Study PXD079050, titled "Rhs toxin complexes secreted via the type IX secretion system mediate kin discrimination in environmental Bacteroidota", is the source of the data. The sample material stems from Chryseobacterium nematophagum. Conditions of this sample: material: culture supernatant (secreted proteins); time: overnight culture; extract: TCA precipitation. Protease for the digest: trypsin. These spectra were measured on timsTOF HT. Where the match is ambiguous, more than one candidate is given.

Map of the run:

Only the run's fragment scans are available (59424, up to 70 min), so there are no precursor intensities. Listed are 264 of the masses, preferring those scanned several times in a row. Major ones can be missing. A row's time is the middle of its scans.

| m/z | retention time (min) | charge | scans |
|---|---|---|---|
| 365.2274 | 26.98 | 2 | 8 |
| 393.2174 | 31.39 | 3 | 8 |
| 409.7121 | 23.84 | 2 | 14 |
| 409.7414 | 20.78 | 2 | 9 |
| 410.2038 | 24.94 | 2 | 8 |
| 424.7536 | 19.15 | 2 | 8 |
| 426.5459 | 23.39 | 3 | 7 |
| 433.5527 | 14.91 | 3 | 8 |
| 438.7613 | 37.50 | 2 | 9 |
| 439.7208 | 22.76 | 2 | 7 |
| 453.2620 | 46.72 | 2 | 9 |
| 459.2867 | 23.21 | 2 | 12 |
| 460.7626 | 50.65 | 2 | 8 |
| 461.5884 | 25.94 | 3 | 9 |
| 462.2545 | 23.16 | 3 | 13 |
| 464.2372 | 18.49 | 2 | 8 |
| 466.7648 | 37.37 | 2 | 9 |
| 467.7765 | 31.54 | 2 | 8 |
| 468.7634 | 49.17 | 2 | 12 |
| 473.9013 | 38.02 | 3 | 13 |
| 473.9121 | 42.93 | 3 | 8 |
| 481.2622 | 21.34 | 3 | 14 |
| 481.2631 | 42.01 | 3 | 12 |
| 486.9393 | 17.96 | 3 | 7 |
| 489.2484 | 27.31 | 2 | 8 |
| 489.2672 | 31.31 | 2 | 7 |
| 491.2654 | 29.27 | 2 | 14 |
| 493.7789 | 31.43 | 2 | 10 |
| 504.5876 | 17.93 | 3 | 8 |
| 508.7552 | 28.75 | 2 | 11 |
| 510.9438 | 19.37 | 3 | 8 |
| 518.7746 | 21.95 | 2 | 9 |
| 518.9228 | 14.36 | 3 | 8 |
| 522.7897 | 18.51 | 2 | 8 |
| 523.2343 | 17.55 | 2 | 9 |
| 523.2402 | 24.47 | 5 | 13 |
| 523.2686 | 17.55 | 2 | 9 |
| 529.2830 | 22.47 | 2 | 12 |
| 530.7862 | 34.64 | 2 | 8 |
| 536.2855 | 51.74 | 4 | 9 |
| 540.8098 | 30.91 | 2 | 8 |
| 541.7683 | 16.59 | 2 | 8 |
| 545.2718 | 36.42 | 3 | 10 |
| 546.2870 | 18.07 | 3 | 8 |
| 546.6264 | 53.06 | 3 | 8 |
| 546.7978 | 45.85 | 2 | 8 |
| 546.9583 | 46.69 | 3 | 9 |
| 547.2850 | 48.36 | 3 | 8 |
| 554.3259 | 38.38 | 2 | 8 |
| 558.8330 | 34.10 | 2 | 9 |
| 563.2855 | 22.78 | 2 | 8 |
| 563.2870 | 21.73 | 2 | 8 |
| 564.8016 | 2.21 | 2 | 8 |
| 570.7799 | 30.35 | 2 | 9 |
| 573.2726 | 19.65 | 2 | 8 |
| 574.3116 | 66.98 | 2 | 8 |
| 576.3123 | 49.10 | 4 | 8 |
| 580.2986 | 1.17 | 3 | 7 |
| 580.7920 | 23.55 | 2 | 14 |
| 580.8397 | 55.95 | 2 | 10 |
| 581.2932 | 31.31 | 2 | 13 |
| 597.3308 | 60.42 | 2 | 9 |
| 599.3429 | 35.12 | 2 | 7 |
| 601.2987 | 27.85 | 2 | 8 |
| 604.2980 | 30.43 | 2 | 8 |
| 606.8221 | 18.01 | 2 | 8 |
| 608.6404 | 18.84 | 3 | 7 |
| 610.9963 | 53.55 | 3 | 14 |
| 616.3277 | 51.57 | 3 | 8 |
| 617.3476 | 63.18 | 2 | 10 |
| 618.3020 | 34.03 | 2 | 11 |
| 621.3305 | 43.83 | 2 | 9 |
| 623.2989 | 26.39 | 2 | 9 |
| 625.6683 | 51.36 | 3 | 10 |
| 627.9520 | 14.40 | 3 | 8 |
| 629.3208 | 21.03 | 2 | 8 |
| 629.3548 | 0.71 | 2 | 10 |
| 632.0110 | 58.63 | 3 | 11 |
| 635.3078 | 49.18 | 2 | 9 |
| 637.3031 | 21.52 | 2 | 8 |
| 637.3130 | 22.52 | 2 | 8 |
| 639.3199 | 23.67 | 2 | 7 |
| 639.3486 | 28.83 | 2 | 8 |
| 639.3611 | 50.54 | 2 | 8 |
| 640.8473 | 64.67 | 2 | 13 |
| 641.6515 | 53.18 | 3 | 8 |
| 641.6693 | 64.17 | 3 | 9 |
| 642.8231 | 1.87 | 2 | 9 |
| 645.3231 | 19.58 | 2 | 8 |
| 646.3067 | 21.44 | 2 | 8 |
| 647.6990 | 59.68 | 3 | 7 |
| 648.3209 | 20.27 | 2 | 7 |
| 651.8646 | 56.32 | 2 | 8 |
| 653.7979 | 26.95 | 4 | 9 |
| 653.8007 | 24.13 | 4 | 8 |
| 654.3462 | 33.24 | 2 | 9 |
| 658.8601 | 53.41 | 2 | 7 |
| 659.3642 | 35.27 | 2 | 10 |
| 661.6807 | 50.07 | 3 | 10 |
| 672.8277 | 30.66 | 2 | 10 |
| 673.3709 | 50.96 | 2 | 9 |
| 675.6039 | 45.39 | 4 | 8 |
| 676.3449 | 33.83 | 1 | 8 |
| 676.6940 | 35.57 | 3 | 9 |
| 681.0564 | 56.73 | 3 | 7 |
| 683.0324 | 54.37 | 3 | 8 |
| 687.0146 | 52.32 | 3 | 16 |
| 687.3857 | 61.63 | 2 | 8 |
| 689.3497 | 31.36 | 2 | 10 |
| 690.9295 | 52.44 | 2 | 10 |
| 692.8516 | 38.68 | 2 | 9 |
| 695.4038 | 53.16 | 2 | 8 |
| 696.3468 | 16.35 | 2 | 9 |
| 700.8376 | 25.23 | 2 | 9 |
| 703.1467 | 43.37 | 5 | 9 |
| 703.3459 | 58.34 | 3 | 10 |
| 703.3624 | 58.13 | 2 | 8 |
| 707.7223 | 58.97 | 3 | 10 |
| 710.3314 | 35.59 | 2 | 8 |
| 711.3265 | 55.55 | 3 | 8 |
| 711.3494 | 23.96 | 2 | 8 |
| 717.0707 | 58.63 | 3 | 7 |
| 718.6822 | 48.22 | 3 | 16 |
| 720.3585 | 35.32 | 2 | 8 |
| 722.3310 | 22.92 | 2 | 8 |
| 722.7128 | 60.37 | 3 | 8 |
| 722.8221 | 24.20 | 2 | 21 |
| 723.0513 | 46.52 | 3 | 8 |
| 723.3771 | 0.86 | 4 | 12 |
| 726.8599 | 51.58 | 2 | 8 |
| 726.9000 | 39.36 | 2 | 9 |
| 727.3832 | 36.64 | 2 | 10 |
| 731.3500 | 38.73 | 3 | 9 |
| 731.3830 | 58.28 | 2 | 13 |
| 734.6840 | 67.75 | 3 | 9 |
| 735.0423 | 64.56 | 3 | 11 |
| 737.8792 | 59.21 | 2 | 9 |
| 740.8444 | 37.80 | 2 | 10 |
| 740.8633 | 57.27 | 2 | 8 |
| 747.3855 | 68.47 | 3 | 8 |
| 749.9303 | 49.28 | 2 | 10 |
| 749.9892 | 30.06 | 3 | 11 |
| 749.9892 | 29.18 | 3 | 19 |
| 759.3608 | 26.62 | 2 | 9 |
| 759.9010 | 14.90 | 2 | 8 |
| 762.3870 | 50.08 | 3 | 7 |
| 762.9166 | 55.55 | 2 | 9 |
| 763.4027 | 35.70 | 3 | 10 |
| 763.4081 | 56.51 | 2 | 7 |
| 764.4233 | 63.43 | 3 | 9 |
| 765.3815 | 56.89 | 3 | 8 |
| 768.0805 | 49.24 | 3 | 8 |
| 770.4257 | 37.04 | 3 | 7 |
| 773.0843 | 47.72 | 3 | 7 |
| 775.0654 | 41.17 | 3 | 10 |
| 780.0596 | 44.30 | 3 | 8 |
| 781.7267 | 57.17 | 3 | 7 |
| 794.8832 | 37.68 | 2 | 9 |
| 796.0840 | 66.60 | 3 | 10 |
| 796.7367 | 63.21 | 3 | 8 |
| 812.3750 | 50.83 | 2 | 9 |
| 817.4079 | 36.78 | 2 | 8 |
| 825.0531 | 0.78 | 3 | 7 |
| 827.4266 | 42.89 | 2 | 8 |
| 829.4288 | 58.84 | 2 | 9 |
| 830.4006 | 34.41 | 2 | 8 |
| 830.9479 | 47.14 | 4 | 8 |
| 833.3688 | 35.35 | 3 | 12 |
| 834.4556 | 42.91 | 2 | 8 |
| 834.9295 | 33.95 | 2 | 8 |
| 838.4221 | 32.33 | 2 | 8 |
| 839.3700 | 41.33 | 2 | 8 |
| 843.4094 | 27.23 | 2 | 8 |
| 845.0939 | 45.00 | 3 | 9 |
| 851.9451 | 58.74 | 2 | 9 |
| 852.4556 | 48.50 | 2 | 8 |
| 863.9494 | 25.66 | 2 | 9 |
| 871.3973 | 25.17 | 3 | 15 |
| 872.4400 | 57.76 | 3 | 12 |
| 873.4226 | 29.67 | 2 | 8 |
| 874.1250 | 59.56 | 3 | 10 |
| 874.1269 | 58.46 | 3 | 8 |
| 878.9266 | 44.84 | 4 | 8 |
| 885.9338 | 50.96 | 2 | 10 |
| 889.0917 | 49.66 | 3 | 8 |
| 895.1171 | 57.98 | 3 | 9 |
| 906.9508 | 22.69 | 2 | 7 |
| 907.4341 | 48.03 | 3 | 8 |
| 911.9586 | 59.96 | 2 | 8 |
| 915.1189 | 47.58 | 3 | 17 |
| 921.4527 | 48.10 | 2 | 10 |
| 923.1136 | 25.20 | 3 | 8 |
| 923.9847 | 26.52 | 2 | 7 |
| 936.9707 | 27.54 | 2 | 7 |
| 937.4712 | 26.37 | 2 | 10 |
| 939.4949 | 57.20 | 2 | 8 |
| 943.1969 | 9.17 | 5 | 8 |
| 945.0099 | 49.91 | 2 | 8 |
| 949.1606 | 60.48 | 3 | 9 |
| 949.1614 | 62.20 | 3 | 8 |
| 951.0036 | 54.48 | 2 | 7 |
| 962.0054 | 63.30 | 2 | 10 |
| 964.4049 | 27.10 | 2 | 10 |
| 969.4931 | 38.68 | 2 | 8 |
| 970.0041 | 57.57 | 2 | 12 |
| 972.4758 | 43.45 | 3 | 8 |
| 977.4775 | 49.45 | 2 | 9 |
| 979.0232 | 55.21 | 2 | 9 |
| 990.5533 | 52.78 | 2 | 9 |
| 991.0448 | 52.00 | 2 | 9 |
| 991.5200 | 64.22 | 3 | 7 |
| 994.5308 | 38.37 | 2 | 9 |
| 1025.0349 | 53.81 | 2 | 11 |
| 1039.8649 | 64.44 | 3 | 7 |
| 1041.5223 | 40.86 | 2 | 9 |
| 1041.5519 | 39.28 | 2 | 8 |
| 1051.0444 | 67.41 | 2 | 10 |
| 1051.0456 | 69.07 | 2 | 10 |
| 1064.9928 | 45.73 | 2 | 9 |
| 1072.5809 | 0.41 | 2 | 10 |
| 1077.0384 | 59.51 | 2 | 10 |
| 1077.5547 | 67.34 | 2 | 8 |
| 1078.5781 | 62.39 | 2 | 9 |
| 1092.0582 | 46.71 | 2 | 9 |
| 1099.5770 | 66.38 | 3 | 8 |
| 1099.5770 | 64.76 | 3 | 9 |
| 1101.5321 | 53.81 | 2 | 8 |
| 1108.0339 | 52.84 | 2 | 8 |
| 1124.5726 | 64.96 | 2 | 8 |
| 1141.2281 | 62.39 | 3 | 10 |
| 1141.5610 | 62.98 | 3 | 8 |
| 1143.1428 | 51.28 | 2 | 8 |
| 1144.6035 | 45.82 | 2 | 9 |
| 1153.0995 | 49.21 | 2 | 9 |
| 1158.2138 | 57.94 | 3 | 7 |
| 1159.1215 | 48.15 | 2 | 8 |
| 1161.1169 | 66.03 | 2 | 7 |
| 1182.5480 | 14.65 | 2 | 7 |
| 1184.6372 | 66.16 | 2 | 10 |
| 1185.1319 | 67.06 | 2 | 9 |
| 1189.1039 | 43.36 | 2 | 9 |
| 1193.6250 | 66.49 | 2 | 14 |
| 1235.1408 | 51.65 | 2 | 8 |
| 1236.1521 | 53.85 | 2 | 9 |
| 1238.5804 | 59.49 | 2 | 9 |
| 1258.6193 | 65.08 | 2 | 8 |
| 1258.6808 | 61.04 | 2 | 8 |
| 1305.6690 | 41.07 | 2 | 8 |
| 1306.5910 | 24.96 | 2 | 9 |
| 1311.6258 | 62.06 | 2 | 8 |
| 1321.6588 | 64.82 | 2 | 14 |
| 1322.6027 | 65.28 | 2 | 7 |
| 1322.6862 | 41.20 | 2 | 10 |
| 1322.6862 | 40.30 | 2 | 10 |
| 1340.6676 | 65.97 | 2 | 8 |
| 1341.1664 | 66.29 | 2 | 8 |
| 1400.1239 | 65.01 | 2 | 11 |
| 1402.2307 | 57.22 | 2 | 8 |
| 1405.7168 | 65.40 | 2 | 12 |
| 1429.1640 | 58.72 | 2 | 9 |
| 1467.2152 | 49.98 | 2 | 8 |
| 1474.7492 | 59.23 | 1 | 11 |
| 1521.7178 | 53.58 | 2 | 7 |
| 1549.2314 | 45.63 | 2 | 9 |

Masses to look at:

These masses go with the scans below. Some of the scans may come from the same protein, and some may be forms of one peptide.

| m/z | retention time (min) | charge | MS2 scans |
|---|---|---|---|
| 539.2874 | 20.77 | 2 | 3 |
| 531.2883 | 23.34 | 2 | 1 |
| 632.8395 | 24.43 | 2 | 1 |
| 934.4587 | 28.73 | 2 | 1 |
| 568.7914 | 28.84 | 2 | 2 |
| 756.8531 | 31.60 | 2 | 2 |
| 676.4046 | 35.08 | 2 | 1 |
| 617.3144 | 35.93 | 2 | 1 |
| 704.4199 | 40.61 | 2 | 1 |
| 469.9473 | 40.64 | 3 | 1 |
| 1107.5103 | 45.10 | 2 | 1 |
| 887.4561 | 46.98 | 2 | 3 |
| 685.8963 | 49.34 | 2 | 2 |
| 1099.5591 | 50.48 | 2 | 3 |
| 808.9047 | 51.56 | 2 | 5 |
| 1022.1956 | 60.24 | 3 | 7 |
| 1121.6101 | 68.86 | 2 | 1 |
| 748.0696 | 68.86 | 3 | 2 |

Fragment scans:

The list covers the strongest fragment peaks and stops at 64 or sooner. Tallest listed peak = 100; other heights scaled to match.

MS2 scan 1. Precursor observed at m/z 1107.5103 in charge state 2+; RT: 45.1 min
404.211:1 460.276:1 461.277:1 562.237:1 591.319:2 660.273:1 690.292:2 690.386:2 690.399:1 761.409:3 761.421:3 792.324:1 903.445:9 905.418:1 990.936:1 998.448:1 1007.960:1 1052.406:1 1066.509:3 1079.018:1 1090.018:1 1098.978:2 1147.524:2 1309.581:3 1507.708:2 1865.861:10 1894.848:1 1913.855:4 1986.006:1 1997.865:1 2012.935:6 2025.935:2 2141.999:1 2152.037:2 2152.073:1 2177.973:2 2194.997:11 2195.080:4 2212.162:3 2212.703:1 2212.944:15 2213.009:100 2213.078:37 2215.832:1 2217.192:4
Top candidate: GMIYNGADDDGSGTVAVMEIAK
ID confidence: 90%
Ion assignments:
460.276  y4
562.237  b5-NH3
591.319  y5
690.292  b7-NH3
690.386  y6
761.421  y7
1052.406  b10
1098.978  precursor-NH3++
1507.708  y15
1894.848  y19-H2O
2025.935  y20
Probably mixed in: AEFPESMLNQYPEESINSK/2 at m/z 1107.00, with b7 792.324, y8 903.445, y9 1066.509, y16 1865.861, y17 2012.935

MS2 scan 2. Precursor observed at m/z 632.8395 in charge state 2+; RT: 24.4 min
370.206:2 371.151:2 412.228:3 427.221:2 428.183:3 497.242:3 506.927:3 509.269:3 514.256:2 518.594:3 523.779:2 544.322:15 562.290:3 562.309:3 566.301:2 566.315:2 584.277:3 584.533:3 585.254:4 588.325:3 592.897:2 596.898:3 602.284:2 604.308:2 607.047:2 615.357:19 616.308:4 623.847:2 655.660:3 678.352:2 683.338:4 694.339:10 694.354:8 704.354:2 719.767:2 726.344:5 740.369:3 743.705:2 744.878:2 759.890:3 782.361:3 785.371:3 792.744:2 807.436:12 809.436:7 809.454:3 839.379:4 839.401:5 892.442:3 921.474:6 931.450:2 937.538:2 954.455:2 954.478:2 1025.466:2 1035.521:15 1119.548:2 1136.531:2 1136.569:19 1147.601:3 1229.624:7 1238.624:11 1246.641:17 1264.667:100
Top candidate: KTNNLELNYR
ID confidence: 99%
Ion assignments:
683.338  b6-NH3
694.354  y5
807.436  y6
921.474  y7
1035.521  y8
1119.548  y9-NH3
1136.569  y9
1264.667  precursor

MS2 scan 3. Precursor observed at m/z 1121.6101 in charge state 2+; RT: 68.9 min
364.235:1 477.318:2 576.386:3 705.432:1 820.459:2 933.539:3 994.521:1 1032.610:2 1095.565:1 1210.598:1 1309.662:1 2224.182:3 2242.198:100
Top candidate: HIILVEDIVDTGNTVESLFK
ID confidence: 90%
Ion assignments:
364.235  b3
477.318  b4
576.386  b5
705.432  b6
820.459  b7
933.539  b8
994.521  y9
1032.610  b9
1095.565  y10
1210.598  y11
1309.662  y12
2242.198  precursor

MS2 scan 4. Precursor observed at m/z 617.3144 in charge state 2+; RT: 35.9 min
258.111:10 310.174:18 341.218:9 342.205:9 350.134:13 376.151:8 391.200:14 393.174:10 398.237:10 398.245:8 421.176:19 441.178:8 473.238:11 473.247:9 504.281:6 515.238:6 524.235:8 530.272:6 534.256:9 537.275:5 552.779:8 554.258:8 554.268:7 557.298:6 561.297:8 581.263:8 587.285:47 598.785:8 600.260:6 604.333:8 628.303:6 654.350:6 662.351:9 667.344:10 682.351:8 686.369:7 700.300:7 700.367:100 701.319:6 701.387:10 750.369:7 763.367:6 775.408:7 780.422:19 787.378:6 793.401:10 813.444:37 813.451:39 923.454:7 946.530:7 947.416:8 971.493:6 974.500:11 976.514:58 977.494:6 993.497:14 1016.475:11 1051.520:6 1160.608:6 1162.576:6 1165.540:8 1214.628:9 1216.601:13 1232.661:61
Top candidate: AGEYIINYYK
ID confidence: 99%
Ion assignments:
258.111  b3
310.174  y2
341.218  int IIN
350.134  int GEY
391.200  int INY
393.174  a4
421.176  b4
441.178  int NYY
473.238  y3
504.281  int YIIN
534.256  b5
554.258  int INYY
587.285  y4
700.367  y5
813.451  y6
976.514  y7
1162.576  y9

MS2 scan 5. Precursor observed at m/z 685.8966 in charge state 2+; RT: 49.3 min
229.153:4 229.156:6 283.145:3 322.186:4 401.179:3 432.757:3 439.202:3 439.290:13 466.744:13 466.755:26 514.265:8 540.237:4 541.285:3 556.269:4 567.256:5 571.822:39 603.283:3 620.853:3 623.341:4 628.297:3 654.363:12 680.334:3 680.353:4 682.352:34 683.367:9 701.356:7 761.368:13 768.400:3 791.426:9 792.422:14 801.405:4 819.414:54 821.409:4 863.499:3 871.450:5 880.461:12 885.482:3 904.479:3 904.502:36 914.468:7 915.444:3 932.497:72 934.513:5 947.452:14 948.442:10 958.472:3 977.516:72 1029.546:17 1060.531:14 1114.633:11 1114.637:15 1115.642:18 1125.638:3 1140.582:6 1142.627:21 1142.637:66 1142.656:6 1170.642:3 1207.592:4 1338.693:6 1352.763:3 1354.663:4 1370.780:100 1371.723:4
Top candidate: not identified

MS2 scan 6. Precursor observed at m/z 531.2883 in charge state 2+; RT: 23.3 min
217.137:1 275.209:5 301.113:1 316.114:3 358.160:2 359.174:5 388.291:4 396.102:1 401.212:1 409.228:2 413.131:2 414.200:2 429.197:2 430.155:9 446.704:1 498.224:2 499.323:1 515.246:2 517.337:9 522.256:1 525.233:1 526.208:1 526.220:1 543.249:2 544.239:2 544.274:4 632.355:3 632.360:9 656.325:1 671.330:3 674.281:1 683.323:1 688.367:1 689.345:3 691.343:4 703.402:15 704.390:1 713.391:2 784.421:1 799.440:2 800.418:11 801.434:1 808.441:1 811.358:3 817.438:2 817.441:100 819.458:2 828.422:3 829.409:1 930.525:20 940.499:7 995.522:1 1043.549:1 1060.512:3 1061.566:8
Top candidate: MINADELKK
ID confidence: 99%
Ion assignments:
217.137  a2
275.209  y2
301.113  int NAD
316.114  int ADE
358.160  int DEL
359.174  b3
388.291  y3
409.228  y7++
414.200  int INAD
429.197  int ADEL
430.155  int NADE
499.323  y4-H2O
517.337  y4
632.360  y5
674.281  b6
703.402  y6
799.440  y7-H2O
800.418  y7-NH3
817.441  y7
930.525  y8
1061.566  precursor

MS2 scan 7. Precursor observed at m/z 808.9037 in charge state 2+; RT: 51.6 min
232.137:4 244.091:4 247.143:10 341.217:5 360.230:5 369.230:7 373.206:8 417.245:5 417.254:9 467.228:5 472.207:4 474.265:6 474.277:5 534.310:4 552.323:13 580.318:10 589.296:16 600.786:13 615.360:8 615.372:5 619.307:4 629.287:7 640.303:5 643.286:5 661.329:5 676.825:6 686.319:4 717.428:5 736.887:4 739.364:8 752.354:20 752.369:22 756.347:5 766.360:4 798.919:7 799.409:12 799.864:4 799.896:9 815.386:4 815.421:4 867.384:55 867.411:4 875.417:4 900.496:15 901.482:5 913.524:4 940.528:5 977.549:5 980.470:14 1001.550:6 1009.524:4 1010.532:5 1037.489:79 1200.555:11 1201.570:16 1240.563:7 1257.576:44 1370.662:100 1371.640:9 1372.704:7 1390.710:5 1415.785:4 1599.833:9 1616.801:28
Top candidate: FVLGYGLDYDELGR
ID confidence: 99%
Ion assignments:
232.137  y2
247.143  b2
360.230  b3
417.245  b4
474.265  y4
580.318  b5
589.296  y5
600.786  y10++
629.287  y11++
676.825  y12-H2O++
752.354  y6
799.896  precursor-H2O++
867.384  y7
980.470  y8
1037.489  y9
1200.555  y10
1240.563  y11-NH3
1257.576  y11
1370.662  y12
1616.801  precursor

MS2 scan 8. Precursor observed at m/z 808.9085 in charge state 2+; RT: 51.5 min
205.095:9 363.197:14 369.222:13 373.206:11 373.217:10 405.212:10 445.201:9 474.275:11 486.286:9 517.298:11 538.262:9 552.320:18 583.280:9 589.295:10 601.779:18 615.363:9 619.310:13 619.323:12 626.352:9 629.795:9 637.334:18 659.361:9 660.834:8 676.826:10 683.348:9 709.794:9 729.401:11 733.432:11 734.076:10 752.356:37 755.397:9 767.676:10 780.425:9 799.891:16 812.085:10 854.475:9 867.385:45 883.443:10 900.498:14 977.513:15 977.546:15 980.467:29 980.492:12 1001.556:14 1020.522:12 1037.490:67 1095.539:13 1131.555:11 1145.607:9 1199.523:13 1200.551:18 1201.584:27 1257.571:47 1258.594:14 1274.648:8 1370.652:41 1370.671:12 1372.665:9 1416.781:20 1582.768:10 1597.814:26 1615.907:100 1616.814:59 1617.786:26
Same precursor as scan 7 and at about the same time. Recurring here: that scan's y5, y6, y7, y8, y9, y10, y11 and y12.
Top candidate: FVLGYGLDYDELGR
ID confidence: 99%
Ion assignments:
589.295  y5
619.323  b6-H2O
637.334  b6
676.826  y12-H2O++
752.356  y6
799.891  precursor-H2O++
867.385  y7
980.467  y8
1037.490  y9
1200.551  y10
1257.571  y11
1370.652  y12

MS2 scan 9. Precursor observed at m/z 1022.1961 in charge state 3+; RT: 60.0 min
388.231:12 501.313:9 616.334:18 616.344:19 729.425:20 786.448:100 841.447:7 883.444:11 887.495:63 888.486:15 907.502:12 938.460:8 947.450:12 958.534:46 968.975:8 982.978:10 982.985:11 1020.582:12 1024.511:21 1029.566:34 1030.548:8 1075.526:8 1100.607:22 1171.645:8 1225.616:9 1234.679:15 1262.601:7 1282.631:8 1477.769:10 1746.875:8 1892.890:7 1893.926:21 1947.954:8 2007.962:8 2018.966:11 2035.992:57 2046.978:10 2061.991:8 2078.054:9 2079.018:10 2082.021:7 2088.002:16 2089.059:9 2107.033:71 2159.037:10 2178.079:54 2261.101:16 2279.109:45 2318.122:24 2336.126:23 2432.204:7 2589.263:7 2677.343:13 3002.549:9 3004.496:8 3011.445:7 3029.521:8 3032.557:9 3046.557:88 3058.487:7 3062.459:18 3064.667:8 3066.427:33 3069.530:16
Top candidate: unidentified

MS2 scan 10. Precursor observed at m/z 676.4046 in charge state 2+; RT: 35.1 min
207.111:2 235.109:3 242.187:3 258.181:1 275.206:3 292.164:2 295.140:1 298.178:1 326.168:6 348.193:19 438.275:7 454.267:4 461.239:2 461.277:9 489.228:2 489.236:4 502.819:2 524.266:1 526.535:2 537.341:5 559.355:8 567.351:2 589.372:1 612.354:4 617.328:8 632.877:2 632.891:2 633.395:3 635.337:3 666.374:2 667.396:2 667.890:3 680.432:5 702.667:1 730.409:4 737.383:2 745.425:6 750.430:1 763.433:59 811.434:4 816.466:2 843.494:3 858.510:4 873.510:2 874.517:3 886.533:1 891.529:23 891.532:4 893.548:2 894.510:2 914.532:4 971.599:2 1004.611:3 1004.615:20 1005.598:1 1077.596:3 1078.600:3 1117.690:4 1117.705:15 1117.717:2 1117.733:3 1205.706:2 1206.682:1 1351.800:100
Top candidate: SFLLKPEVYKK
ID confidence: 99%
Ion assignments:
207.111  a2
235.109  b2
242.187  int LK
258.181  y2-NH3
275.206  y2
292.164  int YK
348.193  b3
438.275  y3
454.267  int KPEV
461.277  b4
489.236  int PEVY
502.819  y8++
537.341  y4
559.355  y9++
589.372  b5
617.328  int PEVYK
632.891  y10++
633.395  y10++ isotope
666.374  y5
667.396  precursor-H2O++
667.890  precursor-NH3++
745.425  y6-H2O
763.433  y6
873.510  y7-H2O
874.517  y7-NH3
891.529  y7
914.532  b8
1004.615  y8
1077.596  b9
1078.600  b9 isotope
1117.705  y9
1205.706  b10
1351.800  precursor

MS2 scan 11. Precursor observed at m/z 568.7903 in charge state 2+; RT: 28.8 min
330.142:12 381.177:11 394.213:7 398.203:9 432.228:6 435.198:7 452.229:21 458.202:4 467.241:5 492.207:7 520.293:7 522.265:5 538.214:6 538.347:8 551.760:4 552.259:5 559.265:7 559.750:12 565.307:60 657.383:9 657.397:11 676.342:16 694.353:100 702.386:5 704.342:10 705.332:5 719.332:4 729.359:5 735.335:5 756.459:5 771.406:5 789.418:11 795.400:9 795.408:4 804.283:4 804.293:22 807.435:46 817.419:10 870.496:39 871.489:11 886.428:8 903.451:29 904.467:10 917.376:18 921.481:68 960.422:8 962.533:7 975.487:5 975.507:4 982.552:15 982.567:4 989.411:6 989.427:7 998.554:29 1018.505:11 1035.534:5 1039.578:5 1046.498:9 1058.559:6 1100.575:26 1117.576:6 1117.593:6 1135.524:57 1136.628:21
Compared with scan 2, the neutral mass is about 128.10 Da lighter. The peaks in common include that scan's y5, y6, y7 and y8.
Top candidate: TNNLELNYR
ID confidence: 99%
Ion assignments:
330.142  b3
435.198  y3-NH3
452.229  y3
565.307  y4
676.342  y5-H2O
694.353  y5
789.418  y6-H2O
807.435  y6
904.467  y7-NH3
921.481  y7
1018.505  y8-NH3
1035.534  y8

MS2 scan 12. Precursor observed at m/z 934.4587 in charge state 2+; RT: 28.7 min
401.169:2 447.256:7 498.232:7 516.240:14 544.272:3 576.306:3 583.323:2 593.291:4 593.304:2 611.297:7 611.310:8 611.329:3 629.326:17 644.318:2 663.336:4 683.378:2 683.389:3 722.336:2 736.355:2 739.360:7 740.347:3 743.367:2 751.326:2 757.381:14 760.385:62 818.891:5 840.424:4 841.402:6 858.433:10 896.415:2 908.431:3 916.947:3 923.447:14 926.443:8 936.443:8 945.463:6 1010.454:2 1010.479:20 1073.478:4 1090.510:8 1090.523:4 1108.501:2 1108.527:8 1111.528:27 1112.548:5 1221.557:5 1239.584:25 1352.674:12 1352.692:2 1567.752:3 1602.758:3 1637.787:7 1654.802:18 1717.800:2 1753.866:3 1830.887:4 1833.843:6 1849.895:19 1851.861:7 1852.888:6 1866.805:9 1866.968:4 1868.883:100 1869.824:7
Top candidate: NVSNTLQTSYPSESNVK
ID confidence: 99%
Ion assignments:
401.169  int PSES
447.256  y4
498.232  b5-H2O
516.240  b5
611.297  y11-H2O++
611.310  b6-H2O
629.326  b6
663.336  y6
757.381  b7
760.385  y7
818.891  y15-H2O++
840.424  b8-H2O
841.402  b8-NH3
858.433  b8
923.447  y8
945.463  b9
1010.479  y9
1090.523  b10-H2O
1108.527  b10
1111.528  y10
1239.584  y11
1352.674  y12
1567.752  y14
1654.802  y15
1753.866  y16

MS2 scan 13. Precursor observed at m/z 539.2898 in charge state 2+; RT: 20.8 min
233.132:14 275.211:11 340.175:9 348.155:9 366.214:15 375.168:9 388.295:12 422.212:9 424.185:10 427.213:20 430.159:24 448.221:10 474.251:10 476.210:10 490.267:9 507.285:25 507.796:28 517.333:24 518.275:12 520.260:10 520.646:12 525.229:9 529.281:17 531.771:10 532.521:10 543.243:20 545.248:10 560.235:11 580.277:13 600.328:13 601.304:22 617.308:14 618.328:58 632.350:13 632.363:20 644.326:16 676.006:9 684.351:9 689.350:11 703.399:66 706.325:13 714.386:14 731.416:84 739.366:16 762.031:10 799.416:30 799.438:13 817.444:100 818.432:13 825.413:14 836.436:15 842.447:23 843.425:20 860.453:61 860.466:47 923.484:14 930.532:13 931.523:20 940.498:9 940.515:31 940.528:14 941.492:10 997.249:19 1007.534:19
Compared with scan 6, the neutral mass is about 16.00 Da heavier. Recurring here: that scan's y2, y3, y4, y5, y6, y7 and y8. Shifted by that mass: that scan's b3 to 375.168.
Top candidate: M(ox)INADELKK
ID confidence: 99%
Ion assignments:
233.132  a2
275.211  y2
375.168  b3
388.295  y3
430.159  int NADE
507.285  precursor-CH4SO++
517.333  y4
632.363  y5
703.399  y6
739.366  b7-CH4SO
799.438  y7-H2O
817.444  y7
930.532  y8
Probably mixed in: AFELNSNRK/2 at m/z 539.79, with b3 348.155, y6 731.416, y7 860.466, y8 1007.534

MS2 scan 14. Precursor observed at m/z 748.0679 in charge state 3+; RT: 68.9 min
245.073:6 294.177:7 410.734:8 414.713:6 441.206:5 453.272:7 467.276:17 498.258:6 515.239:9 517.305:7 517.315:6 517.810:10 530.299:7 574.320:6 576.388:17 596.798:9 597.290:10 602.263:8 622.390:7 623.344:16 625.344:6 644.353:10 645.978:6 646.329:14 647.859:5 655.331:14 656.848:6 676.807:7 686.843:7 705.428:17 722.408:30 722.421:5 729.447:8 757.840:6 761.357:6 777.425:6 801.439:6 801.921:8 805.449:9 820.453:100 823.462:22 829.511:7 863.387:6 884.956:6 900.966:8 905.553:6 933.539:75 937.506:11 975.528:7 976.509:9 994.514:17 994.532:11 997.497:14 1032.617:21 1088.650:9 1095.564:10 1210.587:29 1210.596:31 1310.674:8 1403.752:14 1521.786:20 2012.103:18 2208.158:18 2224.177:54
Same neutral mass as scan 3, in a different charge state and at about the same time. The peaks in common include scan 3's b5, b6, b7, b8, b9, y9, y10 and y11.
Top candidate: HIILVEDIVDTGNTVESLFK
ID confidence: 99%
Ion assignments:
294.177  y2
410.734  b7++
467.276  b8++
574.320  b10++
576.388  b5
596.798  y11-H2O++
597.290  y11-NH3++
623.344  y5
644.353  b12-H2O++
646.329  y12-H2O++
655.331  y12++
705.428  b6
722.408  y6
801.439  b15-H2O++
801.921  b15-NH3++
805.449  y7-H2O
820.453  b7
823.462  y7
933.539  b8
937.506  y8
976.509  y9-H2O
994.514  y9
1032.617  b9
1095.564  y10
1210.596  y11

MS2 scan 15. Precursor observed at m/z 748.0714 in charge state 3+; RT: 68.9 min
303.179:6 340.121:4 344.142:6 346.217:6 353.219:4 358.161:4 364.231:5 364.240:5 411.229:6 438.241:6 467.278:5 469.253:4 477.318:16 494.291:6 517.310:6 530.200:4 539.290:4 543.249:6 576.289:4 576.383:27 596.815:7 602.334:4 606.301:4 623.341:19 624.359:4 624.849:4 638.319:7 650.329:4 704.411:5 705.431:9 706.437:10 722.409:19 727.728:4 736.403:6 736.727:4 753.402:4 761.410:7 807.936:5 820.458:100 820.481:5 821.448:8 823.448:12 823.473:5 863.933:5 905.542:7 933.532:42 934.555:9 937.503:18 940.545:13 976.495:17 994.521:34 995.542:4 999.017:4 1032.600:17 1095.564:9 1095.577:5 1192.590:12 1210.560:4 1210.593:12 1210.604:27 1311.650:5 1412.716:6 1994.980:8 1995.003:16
Same precursor as scan 14 and at about the same time. Shared peaks include scan 14's b9, y5, y6, y7, y8, y9, y10 and y11.
Top candidate: HIILVEDIVDTGNTVESLFK
ID confidence: 99%
Ion assignments:
346.217  b3-H2O
353.219  b6++
358.161  int EDI
364.231  b3
467.278  b8++
469.253  y8++
477.318  b4
494.291  y4
539.290  y10-H2O++
576.383  b5
623.341  y5
624.849  b11++
704.411  y6-H2O
705.431  b6
722.409  y6
820.458  b7
823.448  y7
905.542  a8
933.532  b8
937.503  y8
976.495  y9-H2O
994.521  y9
1032.600  b9
1095.564  y10
1192.590  y11-H2O
1210.593  y11

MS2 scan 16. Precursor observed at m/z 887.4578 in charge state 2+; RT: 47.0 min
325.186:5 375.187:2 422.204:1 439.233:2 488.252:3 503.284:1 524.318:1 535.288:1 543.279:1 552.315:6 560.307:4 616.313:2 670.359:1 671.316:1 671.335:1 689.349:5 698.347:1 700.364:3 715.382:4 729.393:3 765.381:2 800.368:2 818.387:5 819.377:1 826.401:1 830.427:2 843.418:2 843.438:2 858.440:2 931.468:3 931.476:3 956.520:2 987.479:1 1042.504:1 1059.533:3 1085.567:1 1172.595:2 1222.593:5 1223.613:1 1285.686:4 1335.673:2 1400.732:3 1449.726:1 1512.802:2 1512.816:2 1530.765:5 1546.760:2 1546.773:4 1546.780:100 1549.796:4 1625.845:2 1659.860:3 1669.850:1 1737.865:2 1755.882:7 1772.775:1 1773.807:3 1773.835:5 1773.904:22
Top candidate: NLPNLYQLEEGKINE
ID confidence: 99%
Ion assignments:
325.186  b3
375.187  y3
422.204  b4-NH3
439.233  b4
488.252  int PNLY
503.284  y4
524.318  a5
535.288  b5-NH3
543.279  y5-NH3
552.315  b5
560.307  y5
616.313  int PNLYQ
671.335  y6-H2O
689.349  y6
698.347  b6-NH3
700.364  b12++
715.382  b6
729.393  int PNLYQL
765.381  y13-NH3++
800.368  y7-H2O
818.387  y7
826.401  b7-NH3
830.427  y14++
843.438  b7
931.476  y8
956.520  b8
1042.504  y9-NH3
1059.533  y9
1085.567  b9
1222.593  y10
1335.673  y11
1449.726  y12
1512.802  b13
1546.773  y13
1659.860  y14
1773.904  precursor

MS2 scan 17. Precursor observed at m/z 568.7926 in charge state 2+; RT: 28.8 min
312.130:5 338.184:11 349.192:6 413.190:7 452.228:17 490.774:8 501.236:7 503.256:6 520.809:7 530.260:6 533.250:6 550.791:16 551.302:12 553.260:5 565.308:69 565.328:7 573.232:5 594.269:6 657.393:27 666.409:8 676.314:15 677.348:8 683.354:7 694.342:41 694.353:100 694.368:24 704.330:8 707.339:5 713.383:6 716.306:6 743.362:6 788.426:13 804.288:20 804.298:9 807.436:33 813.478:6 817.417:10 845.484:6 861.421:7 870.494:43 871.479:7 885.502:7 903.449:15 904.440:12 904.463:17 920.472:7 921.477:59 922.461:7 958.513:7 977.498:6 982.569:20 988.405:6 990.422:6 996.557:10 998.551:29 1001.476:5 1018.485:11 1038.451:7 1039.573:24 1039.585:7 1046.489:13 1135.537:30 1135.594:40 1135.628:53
Same precursor as scan 11 and at about the same time. The peaks in common include scan 11's y3, y4, y5, y6 and y7.
Top candidate: TNNLELNYR
ID confidence: 99%
Ion assignments:
312.130  b3-H2O
338.184  y2
452.228  y3
565.308  y4
694.353  y5
807.436  y6
904.463  y7-NH3
921.477  y7
1018.485  y8-NH3

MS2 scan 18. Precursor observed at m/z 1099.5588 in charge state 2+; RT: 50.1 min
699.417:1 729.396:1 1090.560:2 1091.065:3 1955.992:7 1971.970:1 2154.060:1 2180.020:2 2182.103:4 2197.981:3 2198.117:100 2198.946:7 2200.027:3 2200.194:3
Top candidate: EIPNKFVLGYGLDYDELGR
ID confidence: 60%
Alternatives: another sequence or form (40%)
Ion assignments:
729.396  b6
1090.560  precursor-H2O++
1091.065  precursor-NH3++
1955.992  y17
2198.117  precursor

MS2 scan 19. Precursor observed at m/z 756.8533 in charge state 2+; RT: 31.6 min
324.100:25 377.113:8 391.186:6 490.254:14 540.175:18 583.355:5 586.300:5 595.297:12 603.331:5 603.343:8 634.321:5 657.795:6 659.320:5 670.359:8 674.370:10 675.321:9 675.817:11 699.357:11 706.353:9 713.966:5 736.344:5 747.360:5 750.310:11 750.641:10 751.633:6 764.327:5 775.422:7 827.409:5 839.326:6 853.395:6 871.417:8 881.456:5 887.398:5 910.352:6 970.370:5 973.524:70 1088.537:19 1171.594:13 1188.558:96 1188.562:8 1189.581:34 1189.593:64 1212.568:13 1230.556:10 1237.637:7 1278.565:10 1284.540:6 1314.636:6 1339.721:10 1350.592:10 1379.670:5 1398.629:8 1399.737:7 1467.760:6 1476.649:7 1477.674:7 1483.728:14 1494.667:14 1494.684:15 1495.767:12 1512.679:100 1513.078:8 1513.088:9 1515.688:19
Top candidate: NLYVIASDEM(ox)EGR
ID confidence: 90%
Ion assignments:
603.343  b5
839.326  y7
910.352  y8
1398.629  y12

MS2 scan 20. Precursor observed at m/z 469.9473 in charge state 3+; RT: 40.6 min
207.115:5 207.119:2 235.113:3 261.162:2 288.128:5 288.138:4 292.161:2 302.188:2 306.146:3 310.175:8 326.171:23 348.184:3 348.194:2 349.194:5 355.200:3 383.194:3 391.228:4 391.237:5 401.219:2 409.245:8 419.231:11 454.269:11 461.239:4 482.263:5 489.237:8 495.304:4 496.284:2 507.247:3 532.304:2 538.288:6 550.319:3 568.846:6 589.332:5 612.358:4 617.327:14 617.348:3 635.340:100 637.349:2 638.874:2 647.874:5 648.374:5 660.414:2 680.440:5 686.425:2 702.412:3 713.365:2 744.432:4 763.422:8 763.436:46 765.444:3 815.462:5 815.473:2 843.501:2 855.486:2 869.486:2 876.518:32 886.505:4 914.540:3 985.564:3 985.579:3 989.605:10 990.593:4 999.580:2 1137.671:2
Top candidate: LASFLLKPEVYK
ID confidence: 99%
Ion assignments:
261.162  int FL
306.146  int ASF
310.175  y2
326.171  int PEV
348.194  int SFL
355.200  int KPE
391.237  y3-H2O
401.219  b4-H2O
409.245  y3
419.231  b4
454.269  int KPEV
489.237  int PEVY
495.304  y8++
532.304  b5
538.288  y4
568.846  y9++
612.358  y10++
617.327  y5-H2O
635.340  y5
638.874  y11-H2O++
647.874  y11++
648.374  y11++ isotope
763.436  y6
876.518  y7
989.605  y8
999.580  b9

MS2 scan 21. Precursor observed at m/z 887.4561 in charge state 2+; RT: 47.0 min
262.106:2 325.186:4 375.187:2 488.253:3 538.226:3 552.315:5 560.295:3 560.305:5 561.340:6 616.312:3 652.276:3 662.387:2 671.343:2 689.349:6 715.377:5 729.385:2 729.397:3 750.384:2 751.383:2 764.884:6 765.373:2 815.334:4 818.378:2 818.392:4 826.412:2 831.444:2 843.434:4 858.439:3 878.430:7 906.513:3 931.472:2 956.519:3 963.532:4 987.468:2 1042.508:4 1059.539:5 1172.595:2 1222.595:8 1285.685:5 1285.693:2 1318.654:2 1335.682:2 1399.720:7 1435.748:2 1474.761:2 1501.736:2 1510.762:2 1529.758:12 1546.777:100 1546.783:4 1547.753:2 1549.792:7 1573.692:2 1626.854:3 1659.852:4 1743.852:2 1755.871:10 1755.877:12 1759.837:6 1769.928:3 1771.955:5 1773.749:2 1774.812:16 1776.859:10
Same precursor as scan 16 and at about the same time. Shared peaks include that scan's y6, y7, y8, y9, y10, y11, y13 and y14.
Top candidate: NLPNLYQLEEGKINE
ID confidence: 99%
Ion assignments:
262.106  y2
325.186  b3
375.187  y3
488.253  int PNLY
552.315  b5
560.305  y5
616.312  int PNLYQ
671.343  y6-H2O
689.349  y6
715.377  b6
729.397  int PNLYQL
764.884  y13-H2O++
765.373  y13-NH3++
818.392  y7
826.412  b7-NH3
843.434  b7
931.472  y8
956.519  b8
1042.508  y9-NH3
1059.539  y9
1222.595  y10
1318.654  y11-NH3
1335.682  y11
1399.720  b12
1529.758  y13-NH3
1546.777  y13
1626.854  b14
1659.852  y14

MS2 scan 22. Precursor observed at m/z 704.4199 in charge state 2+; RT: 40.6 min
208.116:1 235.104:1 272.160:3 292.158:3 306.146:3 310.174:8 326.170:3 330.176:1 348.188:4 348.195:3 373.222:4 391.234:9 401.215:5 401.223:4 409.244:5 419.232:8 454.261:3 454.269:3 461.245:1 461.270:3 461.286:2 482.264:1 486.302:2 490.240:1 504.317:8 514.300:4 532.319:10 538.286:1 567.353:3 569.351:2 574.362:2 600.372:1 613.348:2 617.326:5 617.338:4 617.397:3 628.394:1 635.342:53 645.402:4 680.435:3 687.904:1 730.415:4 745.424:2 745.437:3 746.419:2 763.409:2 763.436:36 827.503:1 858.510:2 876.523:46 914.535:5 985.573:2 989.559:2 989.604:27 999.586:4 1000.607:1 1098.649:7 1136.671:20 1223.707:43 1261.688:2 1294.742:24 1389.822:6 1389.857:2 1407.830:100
The same neutral mass as scan 20, in a different charge state and at about the same time. Recurring here: scan 20's b9, y2, y3, y4, y5, y6, y7 and y8.
Top candidate: LASFLLKPEVYK
ID confidence: 99%
Ion assignments:
272.160  b3
306.146  int ASF
310.174  y2
326.170  int PEV
348.195  int SFL
373.222  y6-H2O++
391.234  y3-H2O
401.215  b4-H2O
409.244  y3
419.232  b4
454.269  int KPEV
486.302  y8-H2O++
504.317  a5
514.300  b5-H2O
532.319  b5
538.286  y4
617.326  y5-H2O
635.342  y5
645.402  b6
745.424  y6-H2O
746.419  y6-NH3
763.436  y6
858.510  y7-H2O
876.523  y7
989.604  y8
999.586  b9
1098.649  b10
1136.671  y9
1223.707  y10
1294.742  y11
1407.830  precursor

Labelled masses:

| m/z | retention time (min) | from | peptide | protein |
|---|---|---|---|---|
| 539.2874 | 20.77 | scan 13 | M(ox)INADELKK | Peptidase M28 (A0A3M7LB14) |
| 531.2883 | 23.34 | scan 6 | MINADELKK | Peptidase M28 (A0A3M7LB14) |
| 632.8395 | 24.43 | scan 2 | KTNNLELNYR | Peptidase M28 (A0A3M7LB14) |
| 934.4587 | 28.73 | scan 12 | NVSNTLQTSYPSESNVK | Peptidase M28 (A0A3M7LB14) |
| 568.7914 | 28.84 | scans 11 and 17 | TNNLELNYR | Peptidase M28 (A0A3M7LB14) |
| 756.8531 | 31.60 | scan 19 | NLYVIASDEM(ox)EGR | Peptidase M28 (A0A3M7LB14) |
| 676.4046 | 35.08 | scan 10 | SFLLKPEVYKK | Hypoxanthine phosphoribosyltransferase (A0A3M7LBB7) |
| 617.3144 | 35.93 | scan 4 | AGEYIINYYK | Peptidase M28 (A0A3M7LB14) |
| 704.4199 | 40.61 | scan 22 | LASFLLKPEVYK | Hypoxanthine phosphoribosyltransferase (A0A3M7LBB7) |
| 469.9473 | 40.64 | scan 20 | LASFLLKPEVYK | Hypoxanthine phosphoribosyltransferase (A0A3M7LBB7) |
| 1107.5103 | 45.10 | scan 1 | GMIYNGADDDGSGTVAVMEIAK | Peptidase M28 (A0A3M7LB14) |
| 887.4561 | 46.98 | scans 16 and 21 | NLPNLYQLEEGKINE | Hypoxanthine phosphoribosyltransferase (A0A3M7LBB7) |
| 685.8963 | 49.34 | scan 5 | no label | - |
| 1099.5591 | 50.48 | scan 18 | EIPNKFVLGYGLDYDELGR (uncertain) | Hypoxanthine phosphoribosyltransferase (A0A3M7LBB7), if the peptide is right |
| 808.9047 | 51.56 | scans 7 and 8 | FVLGYGLDYDELGR | Hypoxanthine phosphoribosyltransferase (A0A3M7LBB7) |
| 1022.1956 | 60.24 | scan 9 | no label | - |
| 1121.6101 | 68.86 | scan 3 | HIILVEDIVDTGNTVESLFK | Hypoxanthine phosphoribosyltransferase (A0A3M7LBB7) |
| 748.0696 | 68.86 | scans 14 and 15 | HIILVEDIVDTGNTVESLFK | Hypoxanthine phosphoribosyltransferase (A0A3M7LBB7) |

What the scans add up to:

- Scans 1, 2, 4, 6, 11, 12, 13, 17 and 19: 7 peptides of Peptidase M28 (D1632_10205, A0A3M7LB14). These scans cover residues 21-37, 48-69, 79-88, 152-173 and 262-271 of its 349 residues.
- Scans 3, 7, 8, 10, 14, 15, 16, 20, 21 and 22: 5 peptides of Hypoxanthine phosphoribosyltransferase (D1631_14705, A0A3M7LBB7). These scans cover residues 97-116, 129-141 and 156-184 of its 184 residues. Scan 18 may belong here too.